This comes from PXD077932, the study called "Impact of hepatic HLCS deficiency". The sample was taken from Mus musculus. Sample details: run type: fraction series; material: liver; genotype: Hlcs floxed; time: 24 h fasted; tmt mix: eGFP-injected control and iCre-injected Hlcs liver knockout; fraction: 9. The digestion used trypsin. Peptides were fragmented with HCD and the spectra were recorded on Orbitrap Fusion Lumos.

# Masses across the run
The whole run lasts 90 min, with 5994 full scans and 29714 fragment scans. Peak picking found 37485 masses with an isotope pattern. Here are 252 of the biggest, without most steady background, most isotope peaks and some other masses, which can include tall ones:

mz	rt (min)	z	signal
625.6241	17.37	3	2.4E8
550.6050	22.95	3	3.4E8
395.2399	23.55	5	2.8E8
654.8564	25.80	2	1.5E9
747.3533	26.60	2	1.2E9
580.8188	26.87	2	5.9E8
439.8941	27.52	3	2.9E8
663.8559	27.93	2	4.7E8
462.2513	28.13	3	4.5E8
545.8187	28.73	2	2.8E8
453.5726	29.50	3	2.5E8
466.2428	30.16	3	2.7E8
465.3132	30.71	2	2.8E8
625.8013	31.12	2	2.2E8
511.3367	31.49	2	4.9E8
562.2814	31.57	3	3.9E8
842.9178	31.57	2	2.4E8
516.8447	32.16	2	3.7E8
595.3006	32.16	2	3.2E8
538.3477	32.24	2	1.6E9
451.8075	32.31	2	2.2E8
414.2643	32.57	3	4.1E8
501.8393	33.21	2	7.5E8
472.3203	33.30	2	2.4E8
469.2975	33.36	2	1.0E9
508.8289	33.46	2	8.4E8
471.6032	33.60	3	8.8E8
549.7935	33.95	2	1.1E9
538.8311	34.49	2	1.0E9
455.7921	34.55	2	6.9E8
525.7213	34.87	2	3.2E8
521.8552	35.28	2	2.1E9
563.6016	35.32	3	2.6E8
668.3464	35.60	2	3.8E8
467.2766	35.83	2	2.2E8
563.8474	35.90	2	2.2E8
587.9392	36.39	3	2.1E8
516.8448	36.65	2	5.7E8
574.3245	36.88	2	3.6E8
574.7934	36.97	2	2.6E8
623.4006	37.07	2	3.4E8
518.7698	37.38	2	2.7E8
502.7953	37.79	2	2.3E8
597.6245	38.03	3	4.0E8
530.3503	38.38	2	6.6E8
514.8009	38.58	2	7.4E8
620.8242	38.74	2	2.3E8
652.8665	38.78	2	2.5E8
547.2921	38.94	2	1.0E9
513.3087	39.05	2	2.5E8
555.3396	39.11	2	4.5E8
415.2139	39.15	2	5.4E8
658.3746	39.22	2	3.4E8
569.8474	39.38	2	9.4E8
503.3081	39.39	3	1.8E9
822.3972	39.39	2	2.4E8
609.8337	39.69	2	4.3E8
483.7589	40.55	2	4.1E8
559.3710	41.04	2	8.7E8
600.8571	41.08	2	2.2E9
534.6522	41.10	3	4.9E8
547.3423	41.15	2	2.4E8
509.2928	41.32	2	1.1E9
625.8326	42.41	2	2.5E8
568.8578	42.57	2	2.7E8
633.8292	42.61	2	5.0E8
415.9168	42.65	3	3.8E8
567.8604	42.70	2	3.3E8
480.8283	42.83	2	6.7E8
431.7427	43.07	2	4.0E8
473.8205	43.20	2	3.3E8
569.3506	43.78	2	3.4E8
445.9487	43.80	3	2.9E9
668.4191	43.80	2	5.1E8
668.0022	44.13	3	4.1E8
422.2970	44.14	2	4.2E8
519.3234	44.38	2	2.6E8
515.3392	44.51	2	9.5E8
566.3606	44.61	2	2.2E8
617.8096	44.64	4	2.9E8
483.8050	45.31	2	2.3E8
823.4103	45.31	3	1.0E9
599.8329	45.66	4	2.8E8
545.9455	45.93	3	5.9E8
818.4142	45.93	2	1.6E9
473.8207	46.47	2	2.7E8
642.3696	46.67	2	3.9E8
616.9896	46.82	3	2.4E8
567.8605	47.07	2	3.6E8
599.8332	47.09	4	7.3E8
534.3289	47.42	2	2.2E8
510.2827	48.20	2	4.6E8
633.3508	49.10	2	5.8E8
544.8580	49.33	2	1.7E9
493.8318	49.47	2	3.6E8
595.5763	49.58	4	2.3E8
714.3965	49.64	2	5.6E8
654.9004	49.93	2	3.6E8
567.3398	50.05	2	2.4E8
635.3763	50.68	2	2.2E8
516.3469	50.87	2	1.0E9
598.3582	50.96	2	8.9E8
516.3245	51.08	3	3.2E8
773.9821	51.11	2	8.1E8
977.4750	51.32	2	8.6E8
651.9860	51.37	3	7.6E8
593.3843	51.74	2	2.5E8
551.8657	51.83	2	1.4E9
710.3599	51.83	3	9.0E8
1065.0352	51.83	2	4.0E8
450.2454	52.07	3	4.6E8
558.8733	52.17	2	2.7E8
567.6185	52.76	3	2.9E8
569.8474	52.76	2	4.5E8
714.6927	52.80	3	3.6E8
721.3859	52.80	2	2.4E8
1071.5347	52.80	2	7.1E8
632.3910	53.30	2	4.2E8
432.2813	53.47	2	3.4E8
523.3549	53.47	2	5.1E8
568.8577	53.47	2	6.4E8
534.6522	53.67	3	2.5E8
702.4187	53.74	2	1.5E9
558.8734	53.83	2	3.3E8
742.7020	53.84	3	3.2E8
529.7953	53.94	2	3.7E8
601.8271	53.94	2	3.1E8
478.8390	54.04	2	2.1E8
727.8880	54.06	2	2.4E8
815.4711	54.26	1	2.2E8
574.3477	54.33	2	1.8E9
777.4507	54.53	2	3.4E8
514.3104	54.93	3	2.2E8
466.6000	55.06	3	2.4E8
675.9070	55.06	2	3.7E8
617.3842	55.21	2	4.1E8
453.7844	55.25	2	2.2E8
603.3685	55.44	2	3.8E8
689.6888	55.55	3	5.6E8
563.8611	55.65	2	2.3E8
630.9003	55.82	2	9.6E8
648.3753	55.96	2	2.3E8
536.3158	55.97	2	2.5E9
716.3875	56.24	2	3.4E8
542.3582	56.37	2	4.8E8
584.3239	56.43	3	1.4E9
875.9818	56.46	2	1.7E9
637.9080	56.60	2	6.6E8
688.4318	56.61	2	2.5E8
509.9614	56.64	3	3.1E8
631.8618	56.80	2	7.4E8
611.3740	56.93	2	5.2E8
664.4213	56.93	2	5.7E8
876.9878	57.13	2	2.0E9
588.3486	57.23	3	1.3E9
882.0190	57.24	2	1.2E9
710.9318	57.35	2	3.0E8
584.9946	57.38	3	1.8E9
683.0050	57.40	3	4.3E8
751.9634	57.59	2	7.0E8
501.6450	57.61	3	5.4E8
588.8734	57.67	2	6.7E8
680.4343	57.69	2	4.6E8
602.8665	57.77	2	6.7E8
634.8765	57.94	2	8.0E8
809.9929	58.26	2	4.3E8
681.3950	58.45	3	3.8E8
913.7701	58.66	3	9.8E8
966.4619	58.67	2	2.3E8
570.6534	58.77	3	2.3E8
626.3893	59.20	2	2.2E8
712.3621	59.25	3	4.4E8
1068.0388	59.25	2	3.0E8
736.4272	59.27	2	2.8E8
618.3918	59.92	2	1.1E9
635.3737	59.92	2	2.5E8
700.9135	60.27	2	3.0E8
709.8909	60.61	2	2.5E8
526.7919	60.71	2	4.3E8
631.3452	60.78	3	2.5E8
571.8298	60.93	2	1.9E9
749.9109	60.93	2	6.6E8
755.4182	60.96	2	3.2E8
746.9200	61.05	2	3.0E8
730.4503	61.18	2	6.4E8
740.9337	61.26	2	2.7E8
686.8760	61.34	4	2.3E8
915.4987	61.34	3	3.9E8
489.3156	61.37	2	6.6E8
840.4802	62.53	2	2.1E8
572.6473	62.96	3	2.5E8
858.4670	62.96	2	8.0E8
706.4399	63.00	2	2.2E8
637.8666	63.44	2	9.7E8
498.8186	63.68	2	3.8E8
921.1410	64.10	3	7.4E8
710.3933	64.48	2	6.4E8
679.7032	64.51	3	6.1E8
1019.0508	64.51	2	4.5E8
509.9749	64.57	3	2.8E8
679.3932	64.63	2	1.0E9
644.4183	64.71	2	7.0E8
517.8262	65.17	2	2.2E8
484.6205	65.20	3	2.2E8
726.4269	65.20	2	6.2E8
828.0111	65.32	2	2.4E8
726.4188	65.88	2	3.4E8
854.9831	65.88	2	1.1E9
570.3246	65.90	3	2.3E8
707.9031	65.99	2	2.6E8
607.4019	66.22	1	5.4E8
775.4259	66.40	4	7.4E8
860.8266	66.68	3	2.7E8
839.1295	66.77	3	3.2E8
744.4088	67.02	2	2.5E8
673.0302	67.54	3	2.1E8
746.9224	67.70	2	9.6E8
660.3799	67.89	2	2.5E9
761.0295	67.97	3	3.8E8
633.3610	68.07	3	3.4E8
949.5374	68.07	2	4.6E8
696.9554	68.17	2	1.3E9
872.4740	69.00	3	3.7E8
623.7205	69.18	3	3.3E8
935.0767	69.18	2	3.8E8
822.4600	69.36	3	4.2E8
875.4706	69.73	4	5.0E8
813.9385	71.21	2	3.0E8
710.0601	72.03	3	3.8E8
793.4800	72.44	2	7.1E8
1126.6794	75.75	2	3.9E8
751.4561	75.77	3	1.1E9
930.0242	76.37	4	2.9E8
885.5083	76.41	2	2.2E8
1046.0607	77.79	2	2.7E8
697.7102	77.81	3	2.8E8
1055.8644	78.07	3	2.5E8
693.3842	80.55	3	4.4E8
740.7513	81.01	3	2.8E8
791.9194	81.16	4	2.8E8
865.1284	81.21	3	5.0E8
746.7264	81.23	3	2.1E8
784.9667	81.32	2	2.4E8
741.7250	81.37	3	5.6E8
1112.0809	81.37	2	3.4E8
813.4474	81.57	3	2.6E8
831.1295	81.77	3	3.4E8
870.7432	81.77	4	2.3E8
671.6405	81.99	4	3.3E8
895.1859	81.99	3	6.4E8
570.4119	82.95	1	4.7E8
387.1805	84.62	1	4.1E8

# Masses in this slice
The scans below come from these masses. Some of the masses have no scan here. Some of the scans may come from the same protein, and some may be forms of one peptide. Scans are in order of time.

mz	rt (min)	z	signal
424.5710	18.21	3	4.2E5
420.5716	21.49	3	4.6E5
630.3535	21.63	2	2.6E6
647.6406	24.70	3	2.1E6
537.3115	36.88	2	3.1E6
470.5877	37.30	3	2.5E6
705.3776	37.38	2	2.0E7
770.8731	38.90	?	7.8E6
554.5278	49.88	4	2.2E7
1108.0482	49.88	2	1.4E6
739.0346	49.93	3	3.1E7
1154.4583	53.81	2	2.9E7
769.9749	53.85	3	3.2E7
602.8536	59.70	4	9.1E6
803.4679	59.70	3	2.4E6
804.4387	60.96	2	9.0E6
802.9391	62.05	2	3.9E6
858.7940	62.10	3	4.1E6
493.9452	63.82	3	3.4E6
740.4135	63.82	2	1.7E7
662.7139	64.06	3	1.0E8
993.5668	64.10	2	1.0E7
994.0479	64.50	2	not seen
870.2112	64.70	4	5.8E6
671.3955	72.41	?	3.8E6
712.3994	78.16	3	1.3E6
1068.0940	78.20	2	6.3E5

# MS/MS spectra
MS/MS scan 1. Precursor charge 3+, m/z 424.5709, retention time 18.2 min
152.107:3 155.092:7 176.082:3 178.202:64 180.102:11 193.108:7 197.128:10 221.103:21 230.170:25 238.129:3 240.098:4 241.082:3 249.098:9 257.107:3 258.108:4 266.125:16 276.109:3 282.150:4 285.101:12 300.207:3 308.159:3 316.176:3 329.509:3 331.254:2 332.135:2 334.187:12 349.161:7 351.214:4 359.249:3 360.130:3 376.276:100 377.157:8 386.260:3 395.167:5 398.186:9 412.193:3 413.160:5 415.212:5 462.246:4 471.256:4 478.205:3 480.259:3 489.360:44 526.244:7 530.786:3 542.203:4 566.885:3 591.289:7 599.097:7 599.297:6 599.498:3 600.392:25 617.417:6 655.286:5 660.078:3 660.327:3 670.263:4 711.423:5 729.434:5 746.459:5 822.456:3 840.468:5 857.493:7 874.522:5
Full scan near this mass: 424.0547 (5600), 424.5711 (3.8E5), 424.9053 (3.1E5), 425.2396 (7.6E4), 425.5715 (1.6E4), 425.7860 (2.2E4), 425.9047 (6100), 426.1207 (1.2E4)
Fragment assignments:
  376.276 y1
  489.360 y2
  617.417 y3
  746.459 y4
  874.522 y5
  398.186 b3
  526.244 b4
  655.286 b5
  359.249 y1-17
  600.392 y3-17
  729.434 y4-17
  857.493 y5-17
  197.128 b2-64
  334.187 b3-64
  462.246 b4-64
  591.289 b5-64
  377.157 internal HQE-18
  395.167 internal HQE
  413.160 internal M(ox)HQ
  542.203 internal M(ox)HQE
  230.170 tag ion
Matches:
1. LM(ox)HQEQLK(tmt), 0.90
2. LMH(ox)QEQLK(tmt), 0.05
Protein: 3-hydroxyanthranilate 3,4-dioxygenase (Haao, Q78JT3)

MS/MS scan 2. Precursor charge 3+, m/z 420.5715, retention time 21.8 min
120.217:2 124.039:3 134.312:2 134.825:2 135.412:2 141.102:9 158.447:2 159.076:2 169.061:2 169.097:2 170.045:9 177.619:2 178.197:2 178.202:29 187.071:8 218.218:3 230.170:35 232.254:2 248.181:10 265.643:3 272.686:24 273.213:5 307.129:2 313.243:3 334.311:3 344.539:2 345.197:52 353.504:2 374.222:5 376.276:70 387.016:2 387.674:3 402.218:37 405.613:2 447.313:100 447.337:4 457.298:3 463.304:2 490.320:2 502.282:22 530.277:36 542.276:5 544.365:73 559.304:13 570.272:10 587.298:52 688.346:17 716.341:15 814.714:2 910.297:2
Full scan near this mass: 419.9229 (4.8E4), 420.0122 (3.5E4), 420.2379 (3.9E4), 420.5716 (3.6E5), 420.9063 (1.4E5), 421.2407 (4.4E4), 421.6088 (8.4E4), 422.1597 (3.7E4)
Fragment assignments:
  376.276 y1
  447.313 y2
  544.365 y3
  272.686 y3^2
  345.197 b1
  402.218 b2
  530.277 b3
  587.298 b4
  716.341 b5
  570.272 b4-17
  374.222 a2
  502.282 a3
  559.304 a4
  688.346 a5
  141.102 internal PA-28
  159.076 internal GE-28
  169.061 internal GE-18
  169.097 internal PA
  187.071 internal GE
  230.170 tag ion
Matches:
1. (tmt)-N(deam)GQGEPAK(tmt), 0.99
Protein: Peptidyl-prolyl cis-trans isomerase NIMA-interacting 1 (Pin1, Q9QUR7)

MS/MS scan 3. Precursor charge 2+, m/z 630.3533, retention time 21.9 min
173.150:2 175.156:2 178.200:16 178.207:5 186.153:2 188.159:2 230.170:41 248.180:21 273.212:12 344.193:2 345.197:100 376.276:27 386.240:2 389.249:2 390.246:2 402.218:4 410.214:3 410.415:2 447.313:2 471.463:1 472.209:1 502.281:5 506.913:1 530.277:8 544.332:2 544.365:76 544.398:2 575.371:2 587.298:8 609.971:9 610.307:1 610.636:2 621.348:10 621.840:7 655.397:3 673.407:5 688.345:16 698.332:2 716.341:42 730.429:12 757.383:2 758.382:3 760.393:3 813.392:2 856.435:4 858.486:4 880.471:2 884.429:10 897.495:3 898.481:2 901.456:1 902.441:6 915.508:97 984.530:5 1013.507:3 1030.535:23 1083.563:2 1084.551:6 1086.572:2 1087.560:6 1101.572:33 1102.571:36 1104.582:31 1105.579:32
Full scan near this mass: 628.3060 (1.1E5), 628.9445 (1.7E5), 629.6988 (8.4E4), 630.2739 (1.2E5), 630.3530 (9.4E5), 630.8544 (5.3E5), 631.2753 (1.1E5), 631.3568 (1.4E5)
The same neutral mass as scan 2, in a different charge state and at about the same time. Shared peaks include that scan's b1, b2, b3, b4, b5, y1, y2 and y3.
Fragment assignments:
  376.276 y1
  447.313 y2
  544.365 y3
  673.407 y4
  730.429 y5
  858.486 y6
  915.508 y7
  345.197 b1
  402.218 b2
  530.277 b3
  587.298 b4
  716.341 b5
  813.392 b6
  884.429 b7
  655.397 y4-18
  897.495 y7-18
  898.481 y7-17
  698.332 b5-18
  502.281 a3
  688.345 a5
  856.435 a7
  621.348 precursor-18^2
  621.840 precursor-17^2
  230.170 tag ion
Matches:
1. (tmt)-N(deam)GQGEPAK(tmt), 0.99
Protein: Peptidyl-prolyl cis-trans isomerase NIMA-interacting 1 (Pin1, Q9QUR7)

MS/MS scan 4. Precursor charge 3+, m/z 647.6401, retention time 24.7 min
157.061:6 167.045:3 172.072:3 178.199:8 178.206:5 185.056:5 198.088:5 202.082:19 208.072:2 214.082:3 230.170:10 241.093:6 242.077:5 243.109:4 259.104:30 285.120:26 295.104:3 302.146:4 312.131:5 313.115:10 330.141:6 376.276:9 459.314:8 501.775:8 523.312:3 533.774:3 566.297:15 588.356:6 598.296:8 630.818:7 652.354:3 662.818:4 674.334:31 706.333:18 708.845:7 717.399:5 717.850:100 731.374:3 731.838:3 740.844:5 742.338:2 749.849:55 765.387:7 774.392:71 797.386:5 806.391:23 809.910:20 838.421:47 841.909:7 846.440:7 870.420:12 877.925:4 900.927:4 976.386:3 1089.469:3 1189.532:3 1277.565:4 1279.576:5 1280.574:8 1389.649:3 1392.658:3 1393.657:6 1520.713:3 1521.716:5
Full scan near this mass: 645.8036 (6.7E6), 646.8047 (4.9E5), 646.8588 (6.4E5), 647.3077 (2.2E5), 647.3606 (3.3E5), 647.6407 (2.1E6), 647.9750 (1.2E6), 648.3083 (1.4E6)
Fragment assignments:
  376.276 y1
  523.312 y2
  652.354 y3
  533.774 y6^2
  598.296 y7^2
  662.818 y8^2
  706.333 y9^2
  749.849 y10^2
  806.391 y11^2
  841.909 y12^2
  870.420 y13^2
  202.082 b2
  259.104 b3
  330.141 b4
  459.314 y2-64
  588.356 y3-64
  717.399 y4-64
  846.440 y5-64
  501.775 y6-64^2
  566.297 y7-64^2
  630.818 y8-64^2
  1393.657 y9-18
  674.334 y9-64^2
  717.850 y10-64^2
  740.844 y10-18^2
  774.392 y11-64^2
  797.386 y11-18^2
  809.910 y12-64^2
  838.421 y13-64^2
  185.056 b2-17
  241.093 b3-18
  242.077 b3-17
  312.131 b4-18
  313.115 b4-17
  302.146 a4
  243.109 internal NGA
  230.170 tag ion
Matches:
1. SNGALSSEEREEEM(ox)K(tmt), 0.99
Protein: ELKS/Rab6-interacting/CAST family member 1 (Erc1, Q99MI1)

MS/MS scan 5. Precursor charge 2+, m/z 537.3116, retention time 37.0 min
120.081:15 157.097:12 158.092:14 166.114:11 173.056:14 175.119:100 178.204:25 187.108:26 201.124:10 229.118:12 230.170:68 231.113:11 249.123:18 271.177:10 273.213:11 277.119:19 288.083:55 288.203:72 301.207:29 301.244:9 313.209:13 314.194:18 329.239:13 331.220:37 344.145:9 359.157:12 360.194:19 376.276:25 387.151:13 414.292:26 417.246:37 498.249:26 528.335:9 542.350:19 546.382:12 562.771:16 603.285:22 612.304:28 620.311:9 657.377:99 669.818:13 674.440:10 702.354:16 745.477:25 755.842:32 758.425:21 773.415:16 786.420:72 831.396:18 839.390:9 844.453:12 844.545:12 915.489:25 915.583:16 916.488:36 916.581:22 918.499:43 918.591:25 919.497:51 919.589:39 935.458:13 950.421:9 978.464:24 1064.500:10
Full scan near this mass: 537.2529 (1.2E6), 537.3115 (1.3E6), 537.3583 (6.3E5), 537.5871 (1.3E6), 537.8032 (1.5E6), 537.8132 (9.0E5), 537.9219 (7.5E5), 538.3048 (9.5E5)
Fragment assignments:
  175.119 y1
  288.203 y2
  417.246 y3
  773.415 y6
  301.207 b1
  414.292 b2
  542.350 b3
  657.377 b4
  786.420 b5
  158.092 y1-17
  271.177 y2-17
  273.213 a1
  758.425 a5
  230.170 tag ion
Matches:
1. (tmt)-ALQDELR, 0.90
2. (tmt)-AIQDEIR, 0.10
Protein: ELKS/Rab6-interacting/CAST family member 1 (Erc1, Q99MI1) (or a close relative)

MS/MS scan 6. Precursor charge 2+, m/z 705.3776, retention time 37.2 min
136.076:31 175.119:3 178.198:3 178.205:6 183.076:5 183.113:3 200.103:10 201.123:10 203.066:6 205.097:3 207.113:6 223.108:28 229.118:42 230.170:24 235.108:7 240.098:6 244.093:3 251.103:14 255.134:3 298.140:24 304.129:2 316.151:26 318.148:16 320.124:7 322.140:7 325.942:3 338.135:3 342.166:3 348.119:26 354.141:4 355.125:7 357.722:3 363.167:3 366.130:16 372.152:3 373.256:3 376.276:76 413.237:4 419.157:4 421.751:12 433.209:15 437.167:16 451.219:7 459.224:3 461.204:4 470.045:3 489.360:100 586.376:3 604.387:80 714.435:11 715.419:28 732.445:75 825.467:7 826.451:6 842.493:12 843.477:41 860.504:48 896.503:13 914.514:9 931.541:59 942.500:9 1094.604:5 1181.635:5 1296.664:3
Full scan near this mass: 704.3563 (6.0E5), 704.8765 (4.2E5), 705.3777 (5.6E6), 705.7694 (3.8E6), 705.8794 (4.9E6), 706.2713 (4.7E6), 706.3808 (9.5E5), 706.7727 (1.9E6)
Fragment assignments:
  376.276 y1
  489.360 y2
  604.387 y3
  732.445 y4
  860.504 y5
  931.541 y6
  1094.604 y7
  1181.635 y8
  1296.664 y9
  229.118 b2
  316.151 b3
  586.376 y3-18
  714.435 y4-18
  715.419 y4-17
  842.493 y5-18
  843.477 y5-17
  421.751 y5-18^2
  914.514 y6-17
  298.140 b3-18
  461.204 b4-18
  201.123 a2
  200.103 internal AQ
  203.066 internal DS
  207.113 internal YA-28
  223.108 internal SY-28
  235.108 internal YA
  244.093 internal QD
  251.103 internal SY
  304.129 internal SYA-18
  322.140 internal SYA
  348.119 internal DSY-18
  363.167 internal YAQ
  366.130 internal DSY
  372.152 internal QQD
  437.167 internal DSYA
  136.076 Imm-Y
  230.170 tag ion
Matches:
1. IDSYAQQDLK(tmt), 0.99
Protein: Tetraspanin-4 (Tspan4, Q9DCK3)

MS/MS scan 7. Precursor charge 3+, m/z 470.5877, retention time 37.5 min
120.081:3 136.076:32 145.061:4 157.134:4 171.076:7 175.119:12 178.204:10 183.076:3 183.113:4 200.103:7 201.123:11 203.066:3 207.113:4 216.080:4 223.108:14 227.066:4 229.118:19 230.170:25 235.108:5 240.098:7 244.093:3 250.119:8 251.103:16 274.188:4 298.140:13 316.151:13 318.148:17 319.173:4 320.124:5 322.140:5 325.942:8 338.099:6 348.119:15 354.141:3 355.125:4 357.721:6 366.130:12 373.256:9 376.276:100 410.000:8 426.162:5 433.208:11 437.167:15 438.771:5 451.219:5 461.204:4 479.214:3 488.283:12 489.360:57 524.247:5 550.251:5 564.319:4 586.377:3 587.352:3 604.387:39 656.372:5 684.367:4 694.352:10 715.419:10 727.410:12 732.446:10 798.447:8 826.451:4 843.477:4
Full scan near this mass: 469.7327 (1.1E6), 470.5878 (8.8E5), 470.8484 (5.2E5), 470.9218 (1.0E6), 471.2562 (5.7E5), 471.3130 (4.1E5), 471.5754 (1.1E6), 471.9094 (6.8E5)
The same neutral mass as scan 6, at another charge and at about the same time. Recurring here: scan 6's b2, b3, y1, y2, y3 and y4.
Fragment assignments:
  376.276 y1
  489.360 y2
  604.387 y3
  732.446 y4
  229.118 b2
  316.151 b3
  479.214 b4
  550.251 b5
  586.377 y3-18
  715.419 y4-17
  357.721 y4-18^2
  843.477 y5-17
  298.140 b3-18
  461.204 b4-18
  201.123 a2
  451.219 a4
  200.103 internal AQ
  203.066 internal DS
  207.113 internal YA-28
  223.108 internal SY-28
  235.108 internal YA
  244.093 internal QD
  251.103 internal SY
  322.140 internal SYA
  348.119 internal DSY-18
  366.130 internal DSY
  437.167 internal DSYA
  136.076 Imm-Y
  230.170 tag ion
Matches:
1. IDSYAQQDLK(tmt), 0.99
Protein: Tetraspanin-4 (Tspan4, Q9DCK3)

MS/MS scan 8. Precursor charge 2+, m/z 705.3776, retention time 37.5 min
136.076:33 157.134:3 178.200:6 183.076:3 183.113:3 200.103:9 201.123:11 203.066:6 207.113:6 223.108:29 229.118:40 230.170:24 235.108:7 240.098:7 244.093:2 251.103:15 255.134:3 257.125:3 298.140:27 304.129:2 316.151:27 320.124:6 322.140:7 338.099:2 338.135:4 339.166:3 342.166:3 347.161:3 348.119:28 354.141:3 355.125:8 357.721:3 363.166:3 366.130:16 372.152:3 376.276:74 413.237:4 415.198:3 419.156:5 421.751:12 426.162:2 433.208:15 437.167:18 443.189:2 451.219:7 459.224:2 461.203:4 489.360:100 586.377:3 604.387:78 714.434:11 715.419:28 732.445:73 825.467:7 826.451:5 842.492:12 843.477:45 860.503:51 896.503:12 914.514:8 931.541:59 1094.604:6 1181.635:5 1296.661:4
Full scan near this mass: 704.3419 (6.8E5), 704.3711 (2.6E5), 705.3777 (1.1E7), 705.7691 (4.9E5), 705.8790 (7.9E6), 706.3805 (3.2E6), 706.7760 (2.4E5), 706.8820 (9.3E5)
Same precursor as scan 6 and at about the same time. Shared peaks include that scan's y2, y3, y4, y5, y6, y7, y8 and y9.
Fragment assignments:
  376.276 y1
  489.360 y2
  604.387 y3
  732.445 y4
  860.503 y5
  931.541 y6
  1094.604 y7
  1181.635 y8
  1296.661 y9
  229.118 b2
  316.151 b3
  586.377 y3-18
  714.434 y4-18
  715.419 y4-17
  842.492 y5-18
  843.477 y5-17
  421.751 y5-18^2
  914.514 y6-17
  298.140 b3-18
  461.203 b4-18
  201.123 a2
  200.103 internal AQ
  203.066 internal DS
  207.113 internal YA-28
  223.108 internal SY-28
  235.108 internal YA
  244.093 internal QD
  251.103 internal SY
  257.125 internal QQ
  304.129 internal SYA-18
  322.140 internal SYA
  348.119 internal DSY-18
  363.166 internal YAQ
  366.130 internal DSY
  372.152 internal QQD
  437.167 internal DSYA
  443.189 internal AQQD
  136.076 Imm-Y
  230.170 tag ion
Matches:
1. IDSYAQQDLK(tmt), 0.99
Protein: Tetraspanin-4 (Tspan4, Q9DCK3)

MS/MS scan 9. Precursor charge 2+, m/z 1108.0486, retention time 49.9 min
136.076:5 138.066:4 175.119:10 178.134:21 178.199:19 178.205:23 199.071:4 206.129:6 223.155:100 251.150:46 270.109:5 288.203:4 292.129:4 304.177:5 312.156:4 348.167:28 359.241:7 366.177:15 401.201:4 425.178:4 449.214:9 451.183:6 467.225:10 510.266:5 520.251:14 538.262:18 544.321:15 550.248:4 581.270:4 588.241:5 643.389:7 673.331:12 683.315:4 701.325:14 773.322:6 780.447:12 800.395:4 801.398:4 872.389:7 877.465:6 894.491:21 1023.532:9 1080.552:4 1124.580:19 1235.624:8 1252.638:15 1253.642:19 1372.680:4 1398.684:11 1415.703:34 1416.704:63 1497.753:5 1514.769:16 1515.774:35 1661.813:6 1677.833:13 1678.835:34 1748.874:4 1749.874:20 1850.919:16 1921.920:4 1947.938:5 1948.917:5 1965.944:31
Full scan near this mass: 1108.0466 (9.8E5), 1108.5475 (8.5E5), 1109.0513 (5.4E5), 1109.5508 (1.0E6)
Fragment assignments:
  175.119 y1
  288.203 y2
  359.241 y3
  544.321 y5
  643.389 y6
  780.447 y7
  894.491 y8
  1023.532 y9
  1124.580 y10
  1252.638 y11
  1415.703 y12
  1514.769 y13
  1677.833 y14
  1748.874 y15
  251.150 b2
  366.177 b3
  467.225 b4
  538.262 b5
  701.325 b6
  800.395 b7
  877.465 y8-17
  1235.624 y11-17
  1398.684 y12-17
  1497.753 y13-17
  348.167 b3-18
  449.214 b4-18
  520.251 b5-18
  683.315 b6-18
  223.155 a2
  510.266 a5
  673.331 a6
  292.129 internal YQ
  401.201 internal IDTA
  451.183 internal DTAY
  136.076 Imm-Y
  801.398 b7 isotope
  1253.642 y11 isotope
Matches:
1. HIDTAYVYQTENHVGQAIR, 0.99
Protein: Aldo-keto reductase family 1, member C19 (Akr1c19, G3X9Y6)

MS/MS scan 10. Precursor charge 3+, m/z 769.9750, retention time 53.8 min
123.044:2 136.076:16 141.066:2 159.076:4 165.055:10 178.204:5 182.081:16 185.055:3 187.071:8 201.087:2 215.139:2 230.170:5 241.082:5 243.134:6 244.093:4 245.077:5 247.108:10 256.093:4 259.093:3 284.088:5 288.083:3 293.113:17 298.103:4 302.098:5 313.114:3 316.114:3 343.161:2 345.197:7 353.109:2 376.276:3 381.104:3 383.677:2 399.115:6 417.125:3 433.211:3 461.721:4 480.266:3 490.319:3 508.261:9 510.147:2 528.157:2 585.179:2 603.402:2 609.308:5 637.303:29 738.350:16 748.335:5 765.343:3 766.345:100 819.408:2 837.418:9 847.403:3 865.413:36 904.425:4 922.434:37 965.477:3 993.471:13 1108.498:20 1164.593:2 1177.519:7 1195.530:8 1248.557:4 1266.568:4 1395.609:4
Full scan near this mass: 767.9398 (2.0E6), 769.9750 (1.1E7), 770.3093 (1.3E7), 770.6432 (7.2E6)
Fragment assignments:
  182.081 y1
  345.197 b1
  508.261 b2
  637.303 b3
  766.345 b4
  865.413 b5
  922.434 b6
  993.471 b7
  1108.498 b8
  1195.530 b9
  1266.568 b10
  1395.609 b11
  293.113 y2-18
  748.335 b4-18
  847.403 b5-18
  904.425 b6-18
  1177.519 b9-18
  1248.557 b10-18
  480.266 a2
  609.308 a3
  738.350 a4
  837.418 a5
  965.477 a7
  141.066 internal SA-18
  159.076 internal SA
  187.071 internal AD
  201.087 internal AE
  241.082 internal EE-18
  244.093 internal GAD
  245.077 internal DE
  259.093 internal EE
  284.088 internal EGD-18
  288.083 internal GDD
  298.103 internal EGE-18
  302.098 internal EGD
  316.114 internal EGE
  343.161 internal VGAD
  417.125 internal EGDD
  136.076 Imm-Y
  230.170 tag ion
Matches:
1. (tmt)-DYEEVGADSAEGDDEGEEY, 0.99
Protein: Tubulin alpha-1C chain (Tuba1c, P68373)

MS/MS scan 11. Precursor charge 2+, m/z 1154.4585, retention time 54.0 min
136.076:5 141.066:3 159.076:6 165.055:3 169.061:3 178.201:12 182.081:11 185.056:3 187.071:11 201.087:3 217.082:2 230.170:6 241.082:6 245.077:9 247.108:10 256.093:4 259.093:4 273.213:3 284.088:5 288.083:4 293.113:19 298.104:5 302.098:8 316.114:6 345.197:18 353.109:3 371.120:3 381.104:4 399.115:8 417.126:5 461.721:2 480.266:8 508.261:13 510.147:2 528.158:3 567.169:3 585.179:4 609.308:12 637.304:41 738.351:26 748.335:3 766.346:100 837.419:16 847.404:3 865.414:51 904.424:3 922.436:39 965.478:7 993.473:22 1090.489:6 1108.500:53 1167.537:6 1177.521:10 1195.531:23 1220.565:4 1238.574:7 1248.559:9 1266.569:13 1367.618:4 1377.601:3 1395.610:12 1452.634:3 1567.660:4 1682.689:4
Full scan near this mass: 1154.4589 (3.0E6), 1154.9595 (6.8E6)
The same neutral mass as scan 10, at another charge and at about the same time. The peaks in common include that scan's b5, b6, b7, b8, b9, b10, b11 and y1.
Fragment assignments:
  182.081 y1
  345.197 b1
  508.261 b2
  637.304 b3
  766.346 b4
  865.414 b5
  922.436 b6
  993.473 b7
  1108.500 b8
  1195.531 b9
  1266.569 b10
  1395.610 b11
  1452.634 b12
  1567.660 b13
  1682.689 b14
  293.113 y2-18
  748.335 b4-18
  847.404 b5-18
  904.424 b6-18
  1090.489 b8-18
  1177.521 b9-18
  1248.559 b10-18
  1377.601 b11-18
  480.266 a2
  609.308 a3
  738.351 a4
  837.419 a5
  965.478 a7
  1167.537 a9
  1238.574 a10
  1367.618 a11
  141.066 internal SA-18
  159.076 internal SA
  187.071 internal AD
  201.087 internal AE
  217.082 internal DE-28
  241.082 internal EE-18
  245.077 internal DE
  259.093 internal EE
  284.088 internal EGD-18
  288.083 internal GDD
  298.104 internal EGE-18
  302.098 internal EGD
  316.114 internal EGE
  417.126 internal EGDD
  136.076 Imm-Y
  230.170 tag ion
Matches:
1. (tmt)-DYEEVGADSAEGDDEGEEY, 0.99
Protein: Tubulin alpha-1C chain (Tuba1c, P68373)

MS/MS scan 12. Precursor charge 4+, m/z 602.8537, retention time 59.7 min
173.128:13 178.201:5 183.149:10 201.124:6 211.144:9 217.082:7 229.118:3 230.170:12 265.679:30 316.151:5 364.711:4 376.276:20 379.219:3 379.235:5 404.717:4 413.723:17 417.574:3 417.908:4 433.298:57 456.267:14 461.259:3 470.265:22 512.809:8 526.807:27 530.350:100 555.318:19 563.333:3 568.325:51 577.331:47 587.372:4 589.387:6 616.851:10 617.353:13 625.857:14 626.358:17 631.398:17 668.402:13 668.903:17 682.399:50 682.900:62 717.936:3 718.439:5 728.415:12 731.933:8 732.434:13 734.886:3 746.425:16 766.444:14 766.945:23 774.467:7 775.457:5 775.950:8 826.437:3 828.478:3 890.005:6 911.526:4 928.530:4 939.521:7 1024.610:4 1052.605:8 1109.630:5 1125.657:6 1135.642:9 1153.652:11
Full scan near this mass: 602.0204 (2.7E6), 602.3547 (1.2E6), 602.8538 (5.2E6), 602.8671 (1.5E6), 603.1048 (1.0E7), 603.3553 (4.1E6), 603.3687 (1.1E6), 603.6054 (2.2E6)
Fragment assignments:
  376.276 y1
  433.298 y2
  530.350 y3
  265.679 y3^2
  631.398 y4
  746.425 y5
  826.437 b5
  413.723 b5^2
  939.521 b6
  470.265 b6^2
  1052.605 b7
  526.807 b7^2
  1153.652 b8
  577.331 b8^2
  625.857 b9^2
  417.574 b9^3
  682.399 b10^2
  731.933 b11^2
  775.457 b12^2
  728.415 y5-18
  364.711 y5-18^2
  928.530 y7-18
  404.717 b5-18^2
  461.259 b6-18^2
  1135.642 b8-18
  568.325 b8-18^2
  616.851 b9-18^2
  766.444 b12-18^2
  911.526 a6
  1024.610 a7
  1125.657 a8
  173.128 internal SI-28
  183.149 internal PL-28
  201.124 internal SI
  211.144 internal PL
  217.082 internal ES
  229.118 internal LD
  316.151 internal SLD
  230.170 tag ion
  417.908 b9^3 isotope
  617.353 b9-18^2 isotope
  626.358 b9^2 isotope
  682.900 b10^2 isotope
  732.434 b11^2 isotope
  766.945 b12-18^2 isotope
Matches:
1. (tmt)-RESHSILTPLVSLDTPGK(tmt), 0.99
Protein: Glyoxalase domain-containing protein 4 (Glod4, Q9CPV4)

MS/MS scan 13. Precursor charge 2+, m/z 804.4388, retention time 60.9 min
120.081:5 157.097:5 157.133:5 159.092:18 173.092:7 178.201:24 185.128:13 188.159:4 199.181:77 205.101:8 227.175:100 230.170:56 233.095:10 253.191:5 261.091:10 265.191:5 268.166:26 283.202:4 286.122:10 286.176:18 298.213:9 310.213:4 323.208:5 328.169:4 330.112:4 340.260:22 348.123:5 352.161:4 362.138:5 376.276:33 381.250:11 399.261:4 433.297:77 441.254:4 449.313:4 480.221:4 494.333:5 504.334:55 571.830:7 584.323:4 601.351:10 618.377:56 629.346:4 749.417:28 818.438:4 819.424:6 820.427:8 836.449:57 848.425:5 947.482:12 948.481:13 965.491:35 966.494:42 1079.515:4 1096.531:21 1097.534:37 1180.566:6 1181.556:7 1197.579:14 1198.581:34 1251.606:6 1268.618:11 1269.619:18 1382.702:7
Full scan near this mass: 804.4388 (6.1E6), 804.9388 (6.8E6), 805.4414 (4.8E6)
Fragment assignments:
  376.276 y1
  433.297 y2
  504.334 y3
  618.377 y4
  749.417 y5
  836.449 y6
  965.491 y7
  1096.531 y8
  1197.579 y9
  1268.618 y10
  227.175 b2
  340.260 b3
  601.351 y4-17
  818.438 y6-18
  819.424 y6-17
  947.482 y7-18
  1079.515 y8-17
  494.333 b5-18
  199.181 a2
  157.133 internal LA-28
  173.092 internal AT
  185.128 internal LA
  205.101 internal TM-28
  233.095 internal TM
  261.091 internal ME
  268.166 internal LAT-18
  286.176 internal LAT
  298.213 internal LLA
  330.112 internal MES-18
  348.123 internal MES
  362.138 internal TME
  399.261 internal LLAT
  230.170 tag ion
  948.481 y7-18 isotope
  966.494 y7 isotope
Matches:
1. LLLATMESMNAGK(tmt), 0.99
Protein: Aldehyde dehydrogenase, cytosolic 1 (Aldh1a7, O35945)

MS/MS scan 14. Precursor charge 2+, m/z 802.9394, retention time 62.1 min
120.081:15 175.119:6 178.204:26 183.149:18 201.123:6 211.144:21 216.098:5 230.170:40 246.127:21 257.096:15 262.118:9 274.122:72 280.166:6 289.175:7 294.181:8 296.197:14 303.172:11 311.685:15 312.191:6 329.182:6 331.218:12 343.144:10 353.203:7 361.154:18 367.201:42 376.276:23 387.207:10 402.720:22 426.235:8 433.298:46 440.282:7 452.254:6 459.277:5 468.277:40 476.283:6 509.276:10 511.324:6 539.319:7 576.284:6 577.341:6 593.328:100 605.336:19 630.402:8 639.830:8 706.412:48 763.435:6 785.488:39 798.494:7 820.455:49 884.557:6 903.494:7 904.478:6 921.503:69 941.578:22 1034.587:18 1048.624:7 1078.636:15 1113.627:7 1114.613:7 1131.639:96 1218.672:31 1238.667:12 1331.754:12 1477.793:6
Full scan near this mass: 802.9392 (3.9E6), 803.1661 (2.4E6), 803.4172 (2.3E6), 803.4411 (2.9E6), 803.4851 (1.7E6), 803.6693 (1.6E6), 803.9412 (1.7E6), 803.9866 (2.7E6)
Fragment assignments:
  376.276 y1
  433.298 y2
  593.328 y3
  706.412 y4
  820.455 y5
  921.503 y6
  1034.587 y7
  1131.639 y8
  1218.672 y9
  1331.754 y10
  274.122 b2
  387.207 b3
  903.494 y6-18
  904.478 y6-17
  452.254 y6-18^2
  1113.627 y8-18
  1114.613 y8-17
  246.127 a2
  183.149 internal PL-28
  201.123 internal LS
  211.144 internal PL
  216.098 internal TN
  294.181 internal PLT-18
  312.191 internal PLT
  329.182 internal LTN
  343.144 internal C(cam)LS-18
  361.154 internal C(cam)LS
  426.235 internal PLTN
  539.319 internal PLTNL
  230.170 tag ion
Matches:
1. LC(cam)LSPLTNLC(cam)GK(tmt), 0.99
Protein: All-trans-retinol dehydrogenase [NAD(+)] ADH4 (Adh4, Q9QYY9)

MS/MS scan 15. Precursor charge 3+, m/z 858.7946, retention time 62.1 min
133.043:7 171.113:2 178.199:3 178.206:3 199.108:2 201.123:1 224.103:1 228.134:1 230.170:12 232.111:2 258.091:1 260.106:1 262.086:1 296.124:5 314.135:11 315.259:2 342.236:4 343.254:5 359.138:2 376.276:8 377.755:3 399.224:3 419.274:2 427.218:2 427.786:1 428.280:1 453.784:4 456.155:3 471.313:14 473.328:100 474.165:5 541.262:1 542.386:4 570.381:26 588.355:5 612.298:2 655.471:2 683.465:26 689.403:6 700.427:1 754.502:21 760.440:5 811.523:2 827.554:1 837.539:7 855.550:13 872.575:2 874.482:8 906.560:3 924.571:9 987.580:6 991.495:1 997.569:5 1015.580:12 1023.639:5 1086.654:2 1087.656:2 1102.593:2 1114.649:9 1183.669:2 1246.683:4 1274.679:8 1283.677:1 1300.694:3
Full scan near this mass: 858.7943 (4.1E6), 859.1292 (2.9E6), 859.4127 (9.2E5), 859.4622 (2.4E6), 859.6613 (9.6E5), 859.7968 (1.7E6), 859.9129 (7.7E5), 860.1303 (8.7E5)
Fragment assignments:
  376.276 y1
  473.328 y2
  588.355 y3
  689.403 y4
  760.440 y5
  874.482 y6
  1102.593 y8
  1300.694 y10
  343.254 b1
  471.313 b2
  570.381 b3
  683.465 b4
  754.502 b5
  855.550 b6
  1015.580 b7
  1114.649 b8
  1274.679 b9
  1283.677 y10-17
  837.539 b6-18
  997.569 b7-18
  315.259 a1
  542.386 a3
  655.471 a4
  827.554 a6
  987.580 a7
  1086.654 a8
  1246.683 a9
  171.113 internal PT-28
  199.108 internal PT
  228.134 internal QV
  232.111 internal C(cam)V-28
  258.091 internal C(cam)P
  260.106 internal C(cam)V
  262.086 internal TC(cam)
  296.124 internal PTD-18
  314.135 internal PTD
  359.138 internal C(cam)PT
  427.218 internal PTDI
  474.165 internal C(cam)PTD
  541.262 internal PTDIN
  612.298 internal PTDINA
  133.043 Imm-C(cam)
  230.170 tag ion
  1087.656 a8 isotope
Matches:
1. (tmt)-IQVIATC(cam)VC(cam)PTDINATDPK(tmt), 0.99
Protein: All-trans-retinol dehydrogenase [NAD(+)] ADH4 (Adh4, Q9QYY9)

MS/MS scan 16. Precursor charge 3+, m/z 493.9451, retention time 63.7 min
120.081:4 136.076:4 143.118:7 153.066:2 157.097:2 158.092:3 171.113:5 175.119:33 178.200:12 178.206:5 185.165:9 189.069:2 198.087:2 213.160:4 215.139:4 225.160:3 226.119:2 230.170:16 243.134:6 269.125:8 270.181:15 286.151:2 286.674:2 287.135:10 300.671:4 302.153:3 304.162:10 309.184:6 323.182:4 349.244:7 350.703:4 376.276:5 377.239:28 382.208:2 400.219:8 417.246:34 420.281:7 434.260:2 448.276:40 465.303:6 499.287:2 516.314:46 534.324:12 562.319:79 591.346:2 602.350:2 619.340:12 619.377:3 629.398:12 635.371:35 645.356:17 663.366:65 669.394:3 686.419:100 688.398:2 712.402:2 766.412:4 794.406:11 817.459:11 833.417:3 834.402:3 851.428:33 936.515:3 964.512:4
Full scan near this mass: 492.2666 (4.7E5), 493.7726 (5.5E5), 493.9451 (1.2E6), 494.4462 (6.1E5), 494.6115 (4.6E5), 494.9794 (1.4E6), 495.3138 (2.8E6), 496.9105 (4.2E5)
Fragment assignments:
  175.119 y1
  304.162 y2
  417.246 y3
  516.314 y4
  629.398 y5
  686.419 y6
  817.459 y7
  377.239 b1
  448.276 b2
  562.319 b3
  663.366 b4
  794.406 b5
  851.428 b6
  964.512 b7
  158.092 y1-17
  286.151 y2-18
  287.135 y2-17
  400.219 y3-17
  499.287 y4-17
  669.394 y6-17
  645.356 b4-18
  833.417 b6-18
  834.402 b6-17
  349.244 a1
  420.281 a2
  534.324 a3
  635.371 a4
  766.412 a5
  936.515 a7
  143.118 internal GL-28
  171.113 internal GL
  185.165 internal LV-28
  189.069 internal MG
  213.160 internal LV
  215.139 internal IE-28
  243.134 internal IE
  270.181 internal GLV
  302.153 internal MGL
  120.081 Imm-F
  230.170 tag ion
Matches:
1. (tmt)-FANTMGLVIER, 0.99
Protein: 3-hydroxyanthranilate 3,4-dioxygenase (Haao, Q78JT3)

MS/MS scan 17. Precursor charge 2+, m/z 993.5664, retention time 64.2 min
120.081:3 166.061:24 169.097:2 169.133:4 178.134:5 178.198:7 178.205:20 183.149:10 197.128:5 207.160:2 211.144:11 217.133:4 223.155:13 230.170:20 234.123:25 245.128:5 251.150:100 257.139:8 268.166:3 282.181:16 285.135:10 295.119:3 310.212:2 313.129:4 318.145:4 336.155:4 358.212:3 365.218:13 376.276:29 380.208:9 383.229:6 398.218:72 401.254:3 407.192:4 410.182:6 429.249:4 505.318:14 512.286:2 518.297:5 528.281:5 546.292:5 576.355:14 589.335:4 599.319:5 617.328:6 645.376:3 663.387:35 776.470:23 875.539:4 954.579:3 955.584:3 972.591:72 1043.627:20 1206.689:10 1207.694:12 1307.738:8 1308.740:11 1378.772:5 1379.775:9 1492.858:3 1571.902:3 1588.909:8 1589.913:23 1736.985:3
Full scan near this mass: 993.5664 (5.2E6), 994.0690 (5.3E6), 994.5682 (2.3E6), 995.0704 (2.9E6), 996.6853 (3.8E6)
Fragment assignments:
  376.276 y1
  505.318 y2
  576.355 y3
  663.387 y4
  776.470 y5
  875.539 y6
  972.591 y7
  1043.627 y8
  1206.689 y9
  1307.738 y10
  1378.772 y11
  1588.909 y13
  251.150 b2
  398.218 b3
  645.376 y4-18
  954.579 y7-18
  380.208 b3-18
  223.155 a2
  169.097 internal AP
  169.133 internal PV-28
  183.149 internal PL-28
  197.128 internal PV
  211.144 internal PL
  217.133 internal FP-28
  245.128 internal FP
  257.139 internal HF-28
  268.166 internal APV
  282.181 internal PLA
  285.135 internal HF
  310.212 internal PVI
  318.145 internal ATY-18
  336.155 internal ATY
  358.212 internal FPL
  383.229 internal PLAT
  407.192 internal ATYA
  429.249 internal FPLA
  546.292 internal PLATY
  617.328 internal PLATYA
  120.081 Imm-F
  230.170 tag ion
  955.584 y7-18 isotope
  1207.694 y9 isotope
  1308.740 y10 isotope
Matches:
1. IHFPLATYAPVISAEK(tmt), 0.99
Protein: Tubulin alpha-1C chain (Tuba1c, P68373) (or a close relative)

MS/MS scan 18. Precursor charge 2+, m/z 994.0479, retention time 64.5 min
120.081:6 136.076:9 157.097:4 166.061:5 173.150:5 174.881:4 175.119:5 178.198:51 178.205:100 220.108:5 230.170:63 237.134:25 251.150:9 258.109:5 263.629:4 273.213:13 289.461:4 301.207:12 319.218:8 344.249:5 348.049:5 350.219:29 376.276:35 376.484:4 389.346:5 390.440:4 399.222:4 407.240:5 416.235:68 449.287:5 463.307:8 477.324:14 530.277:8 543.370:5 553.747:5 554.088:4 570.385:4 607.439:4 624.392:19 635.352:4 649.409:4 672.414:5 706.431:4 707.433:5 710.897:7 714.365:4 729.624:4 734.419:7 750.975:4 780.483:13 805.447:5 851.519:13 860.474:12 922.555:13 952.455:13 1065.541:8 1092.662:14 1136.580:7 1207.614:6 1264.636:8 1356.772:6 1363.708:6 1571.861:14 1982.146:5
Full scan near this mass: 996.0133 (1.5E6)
Fragment assignments:
  376.276 y1
  477.324 y2
  624.392 y3
  780.483 y5
  851.519 y6
  922.555 y7
  1092.662 y9
  1356.772 y11
  1571.861 y13
  301.207 b1
  416.235 b2
  530.277 b3
  952.455 b7
  1065.541 b8
  1136.580 b9
  1207.614 b10
  1264.636 b11
  1363.708 b12
  706.431 y4-17
  714.365 b5-18
  273.213 a1
  157.097 internal GV
  120.081 Imm-F
  136.076 Imm-Y
  230.170 tag ion
Matches:
1. (tmt)-AN(deam)NTTYGLAAGVFTK(tmt), 0.99
Protein: Aldehyde dehydrogenase, cytosolic 1 (Aldh1a7, O35945)

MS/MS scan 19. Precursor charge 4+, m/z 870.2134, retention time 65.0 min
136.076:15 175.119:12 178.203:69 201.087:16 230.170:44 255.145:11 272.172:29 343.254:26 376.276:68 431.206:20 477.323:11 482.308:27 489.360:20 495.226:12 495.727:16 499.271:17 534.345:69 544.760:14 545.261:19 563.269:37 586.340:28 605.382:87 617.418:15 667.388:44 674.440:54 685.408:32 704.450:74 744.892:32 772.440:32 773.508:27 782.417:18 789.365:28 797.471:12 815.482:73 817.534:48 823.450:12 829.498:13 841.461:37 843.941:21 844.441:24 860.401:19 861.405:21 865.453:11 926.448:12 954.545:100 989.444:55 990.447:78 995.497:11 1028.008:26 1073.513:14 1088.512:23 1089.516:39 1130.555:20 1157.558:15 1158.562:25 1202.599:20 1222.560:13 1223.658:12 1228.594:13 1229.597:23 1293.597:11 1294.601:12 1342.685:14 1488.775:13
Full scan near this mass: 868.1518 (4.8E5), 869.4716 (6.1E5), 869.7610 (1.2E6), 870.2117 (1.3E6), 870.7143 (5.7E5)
Fragment assignments:
  376.276 y1
  489.360 y2
  617.418 y3
  674.440 y4
  773.508 y5
  343.254 b1
  1223.658 b9
  1488.775 b11
  744.892 b11^2
  843.941 b13^2
  1073.513 b17^2
  230.170 tag ion
  844.441 b13^2 isotope
Matches:
1. (tmt)-IQHSITAQDHQPTPDSC(cam)IISM(ox)VVGQLK(tmt), 0.90
Protein: Nuclear transport factor 2 (Nutf2, P61971)

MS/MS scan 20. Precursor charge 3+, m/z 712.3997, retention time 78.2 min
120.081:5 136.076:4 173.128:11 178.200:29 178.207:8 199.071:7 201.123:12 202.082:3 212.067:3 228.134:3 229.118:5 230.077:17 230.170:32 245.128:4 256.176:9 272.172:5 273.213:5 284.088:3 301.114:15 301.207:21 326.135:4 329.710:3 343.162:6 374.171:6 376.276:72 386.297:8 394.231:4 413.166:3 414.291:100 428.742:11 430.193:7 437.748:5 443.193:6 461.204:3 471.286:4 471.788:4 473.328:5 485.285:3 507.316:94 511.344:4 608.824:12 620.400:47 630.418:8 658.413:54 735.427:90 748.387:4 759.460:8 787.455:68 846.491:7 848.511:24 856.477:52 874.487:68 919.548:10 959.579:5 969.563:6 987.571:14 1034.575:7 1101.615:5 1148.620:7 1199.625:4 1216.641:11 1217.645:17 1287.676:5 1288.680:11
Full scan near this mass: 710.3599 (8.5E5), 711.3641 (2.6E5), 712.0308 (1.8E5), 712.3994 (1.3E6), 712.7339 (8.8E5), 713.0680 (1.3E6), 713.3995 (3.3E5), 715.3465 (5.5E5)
Fragment assignments:
  376.276 y1
  507.316 y2
  620.400 y3
  735.427 y4
  848.511 y5
  919.548 y6
  1034.575 y7
  1148.620 y8
  301.207 b1
  414.291 b2
  511.344 b3
  658.413 b4
  787.455 b5
  874.487 b6
  987.571 b7
  1101.615 b8
  1216.641 b9
  1287.676 b10
  856.477 b6-18
  969.563 b7-18
  1199.625 b9-17
  273.213 a1
  386.297 a2
  630.418 a4
  759.460 a5
  846.491 a6
  959.579 a7
  173.128 internal SI-28
  201.123 internal SI
  202.082 internal ND-28
  228.134 internal IN
  229.118 internal ID
  230.077 internal ND
  245.128 internal PF
  301.114 internal NDA
  343.162 internal IND
  374.171 internal PFE
  430.193 internal SIND
  461.204 internal PFES
  120.081 Imm-F
  230.170 tag ion
Matches:
1. (tmt)-ALPFESINDAIDLMK(tmt), 0.99
Protein: All-trans-retinol dehydrogenase [NAD(+)] ADH4 (Adh4, Q9QYY9)

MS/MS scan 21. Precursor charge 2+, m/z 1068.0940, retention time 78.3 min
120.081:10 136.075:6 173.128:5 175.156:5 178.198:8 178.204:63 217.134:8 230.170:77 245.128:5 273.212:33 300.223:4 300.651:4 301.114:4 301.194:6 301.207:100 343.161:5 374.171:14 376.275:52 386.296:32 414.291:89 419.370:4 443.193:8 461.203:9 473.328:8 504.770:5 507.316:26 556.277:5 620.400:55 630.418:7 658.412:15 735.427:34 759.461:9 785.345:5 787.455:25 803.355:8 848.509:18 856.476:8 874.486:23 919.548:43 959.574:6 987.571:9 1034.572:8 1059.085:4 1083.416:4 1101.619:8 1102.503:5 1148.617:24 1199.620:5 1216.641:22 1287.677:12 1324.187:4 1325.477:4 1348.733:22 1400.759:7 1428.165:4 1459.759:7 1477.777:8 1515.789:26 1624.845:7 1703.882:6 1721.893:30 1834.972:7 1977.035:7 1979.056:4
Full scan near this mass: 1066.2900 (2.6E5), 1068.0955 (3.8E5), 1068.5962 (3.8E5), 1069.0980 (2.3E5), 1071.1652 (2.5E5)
The same neutral mass as scan 20, in a different charge state and at about the same time. Shared peaks include that scan's y1, y2, y3, y4, y5, y6, y7 and y8.
Fragment assignments:
  376.275 y1
  507.316 y2
  620.400 y3
  735.427 y4
  848.509 y5
  919.548 y6
  1034.572 y7
  1148.617 y8
  1348.733 y10
  1477.777 y11
  1624.845 y12
  1721.893 y13
  1834.972 y14
  301.207 b1
  414.291 b2
  658.412 b4
  787.455 b5
  874.486 b6
  987.571 b7
  1101.619 b8
  1216.641 b9
  1287.677 b10
  1400.759 b11
  1515.789 b12
  1459.759 y11-18
  1703.882 y13-18
  856.476 b6-18
  1199.620 b9-17
  273.212 a1
  386.296 a2
  630.418 a4
  759.461 a5
  959.574 a7
  1059.085 precursor-18^2
  217.134 internal PF-28
  245.128 internal PF
  301.114 internal NDA
  343.161 internal IND
  374.171 internal PFE
  461.203 internal PFES
  120.081 Imm-F
  230.170 tag ion
Matches:
1. (tmt)-ALPFESINDAIDLMK(tmt), 0.99
Protein: All-trans-retinol dehydrogenase [NAD(+)] ADH4 (Adh4, Q9QYY9)

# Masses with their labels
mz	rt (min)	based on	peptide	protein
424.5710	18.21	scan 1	LM(ox)HQEQLK(tmt) (site uncertain)	Haao
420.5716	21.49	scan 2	(tmt)-N(deam)GQGEPAK(tmt)	Pin1
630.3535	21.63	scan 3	(tmt)-N(deam)GQGEPAK(tmt)	Pin1
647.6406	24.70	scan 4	SNGALSSEEREEEM(ox)K(tmt)	Erc1
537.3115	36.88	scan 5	(tmt)-ALQDELR	Erc1 (or a close relative)
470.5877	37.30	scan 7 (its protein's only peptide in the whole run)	IDSYAQQDLK(tmt)	Tspan4 (rests on one peptide)
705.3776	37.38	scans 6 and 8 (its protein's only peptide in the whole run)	IDSYAQQDLK(tmt)	Tspan4 (rests on one peptide)
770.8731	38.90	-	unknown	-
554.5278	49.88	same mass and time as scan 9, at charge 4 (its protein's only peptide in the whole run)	HIDTAYVYQTENHVGQAIR	Akr1c19 (rests on one peptide)
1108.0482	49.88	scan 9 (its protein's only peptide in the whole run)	HIDTAYVYQTENHVGQAIR	Akr1c19 (rests on one peptide)
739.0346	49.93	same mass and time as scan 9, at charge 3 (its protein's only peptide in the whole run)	HIDTAYVYQTENHVGQAIR	Akr1c19 (rests on one peptide)
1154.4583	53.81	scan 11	(tmt)-DYEEVGADSAEGDDEGEEY	Tuba1c
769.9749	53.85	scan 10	(tmt)-DYEEVGADSAEGDDEGEEY	Tuba1c
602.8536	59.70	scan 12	(tmt)-RESHSILTPLVSLDTPGK(tmt)	Glod4
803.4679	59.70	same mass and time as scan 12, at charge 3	(tmt)-RESHSILTPLVSLDTPGK(tmt)	Glod4
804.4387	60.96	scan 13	LLLATMESMNAGK(tmt)	Aldh1a7
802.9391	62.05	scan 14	LC(cam)LSPLTNLC(cam)GK(tmt)	Adh4
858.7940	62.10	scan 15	(tmt)-IQVIATC(cam)VC(cam)PTDINATDPK(tmt)	Adh4
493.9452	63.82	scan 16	(tmt)-FANTMGLVIER	Haao
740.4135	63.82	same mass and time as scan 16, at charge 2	(tmt)-FANTMGLVIER	Haao
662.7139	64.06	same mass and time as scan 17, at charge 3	IHFPLATYAPVISAEK(tmt)	Tuba1c (or a close relative)
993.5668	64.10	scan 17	IHFPLATYAPVISAEK(tmt)	Tuba1c (or a close relative)
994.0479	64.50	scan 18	(tmt)-AN(deam)NTTYGLAAGVFTK(tmt)	Aldh1a7
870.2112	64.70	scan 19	(tmt)-IQHSITAQDHQPTPDSC(cam)IISM(ox)VVGQLK(tmt)	Nutf2
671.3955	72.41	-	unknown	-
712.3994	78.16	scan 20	(tmt)-ALPFESINDAIDLMK(tmt)	Adh4
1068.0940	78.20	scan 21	(tmt)-ALPFESINDAIDLMK(tmt)	Adh4

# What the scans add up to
- Scans 1 and 16: 2 peptides of 3-hydroxyanthranilate 3,4-dioxygenase (Haao, Q78JT3). These scans cover residues 26-33 and 96-106 of its 286 residues.
- Scans 4 and 5: 2 peptides of ELKS/Rab6-interacting/CAST family member 1 (Erc1, Q99MI1). These scans cover residues 231-237 and 410-424 of its 1120 residues. 1 of the peptides could also come from a close relative.
- Scans 10, 11 and 17: 2 peptides of Tubulin alpha-1C chain (Tuba1c, P68373). These scans cover residues 265-280 and 431-449 of its 449 residues. 1 of the peptides could also come from a close relative.
- Scans 13 and 18: 2 peptides of Aldehyde dehydrogenase, cytosolic 1 (Aldh1a7, O35945). These scans cover residues 101-113 and 421-435 of its 501 residues.
- Scans 14, 15, 20 and 21: 3 peptides of All-trans-retinol dehydrogenase [NAD(+)] ADH4 (Adh4, Q9QYY9). These scans cover residues 39-57, 103-114 and 352-366 of its 377 residues.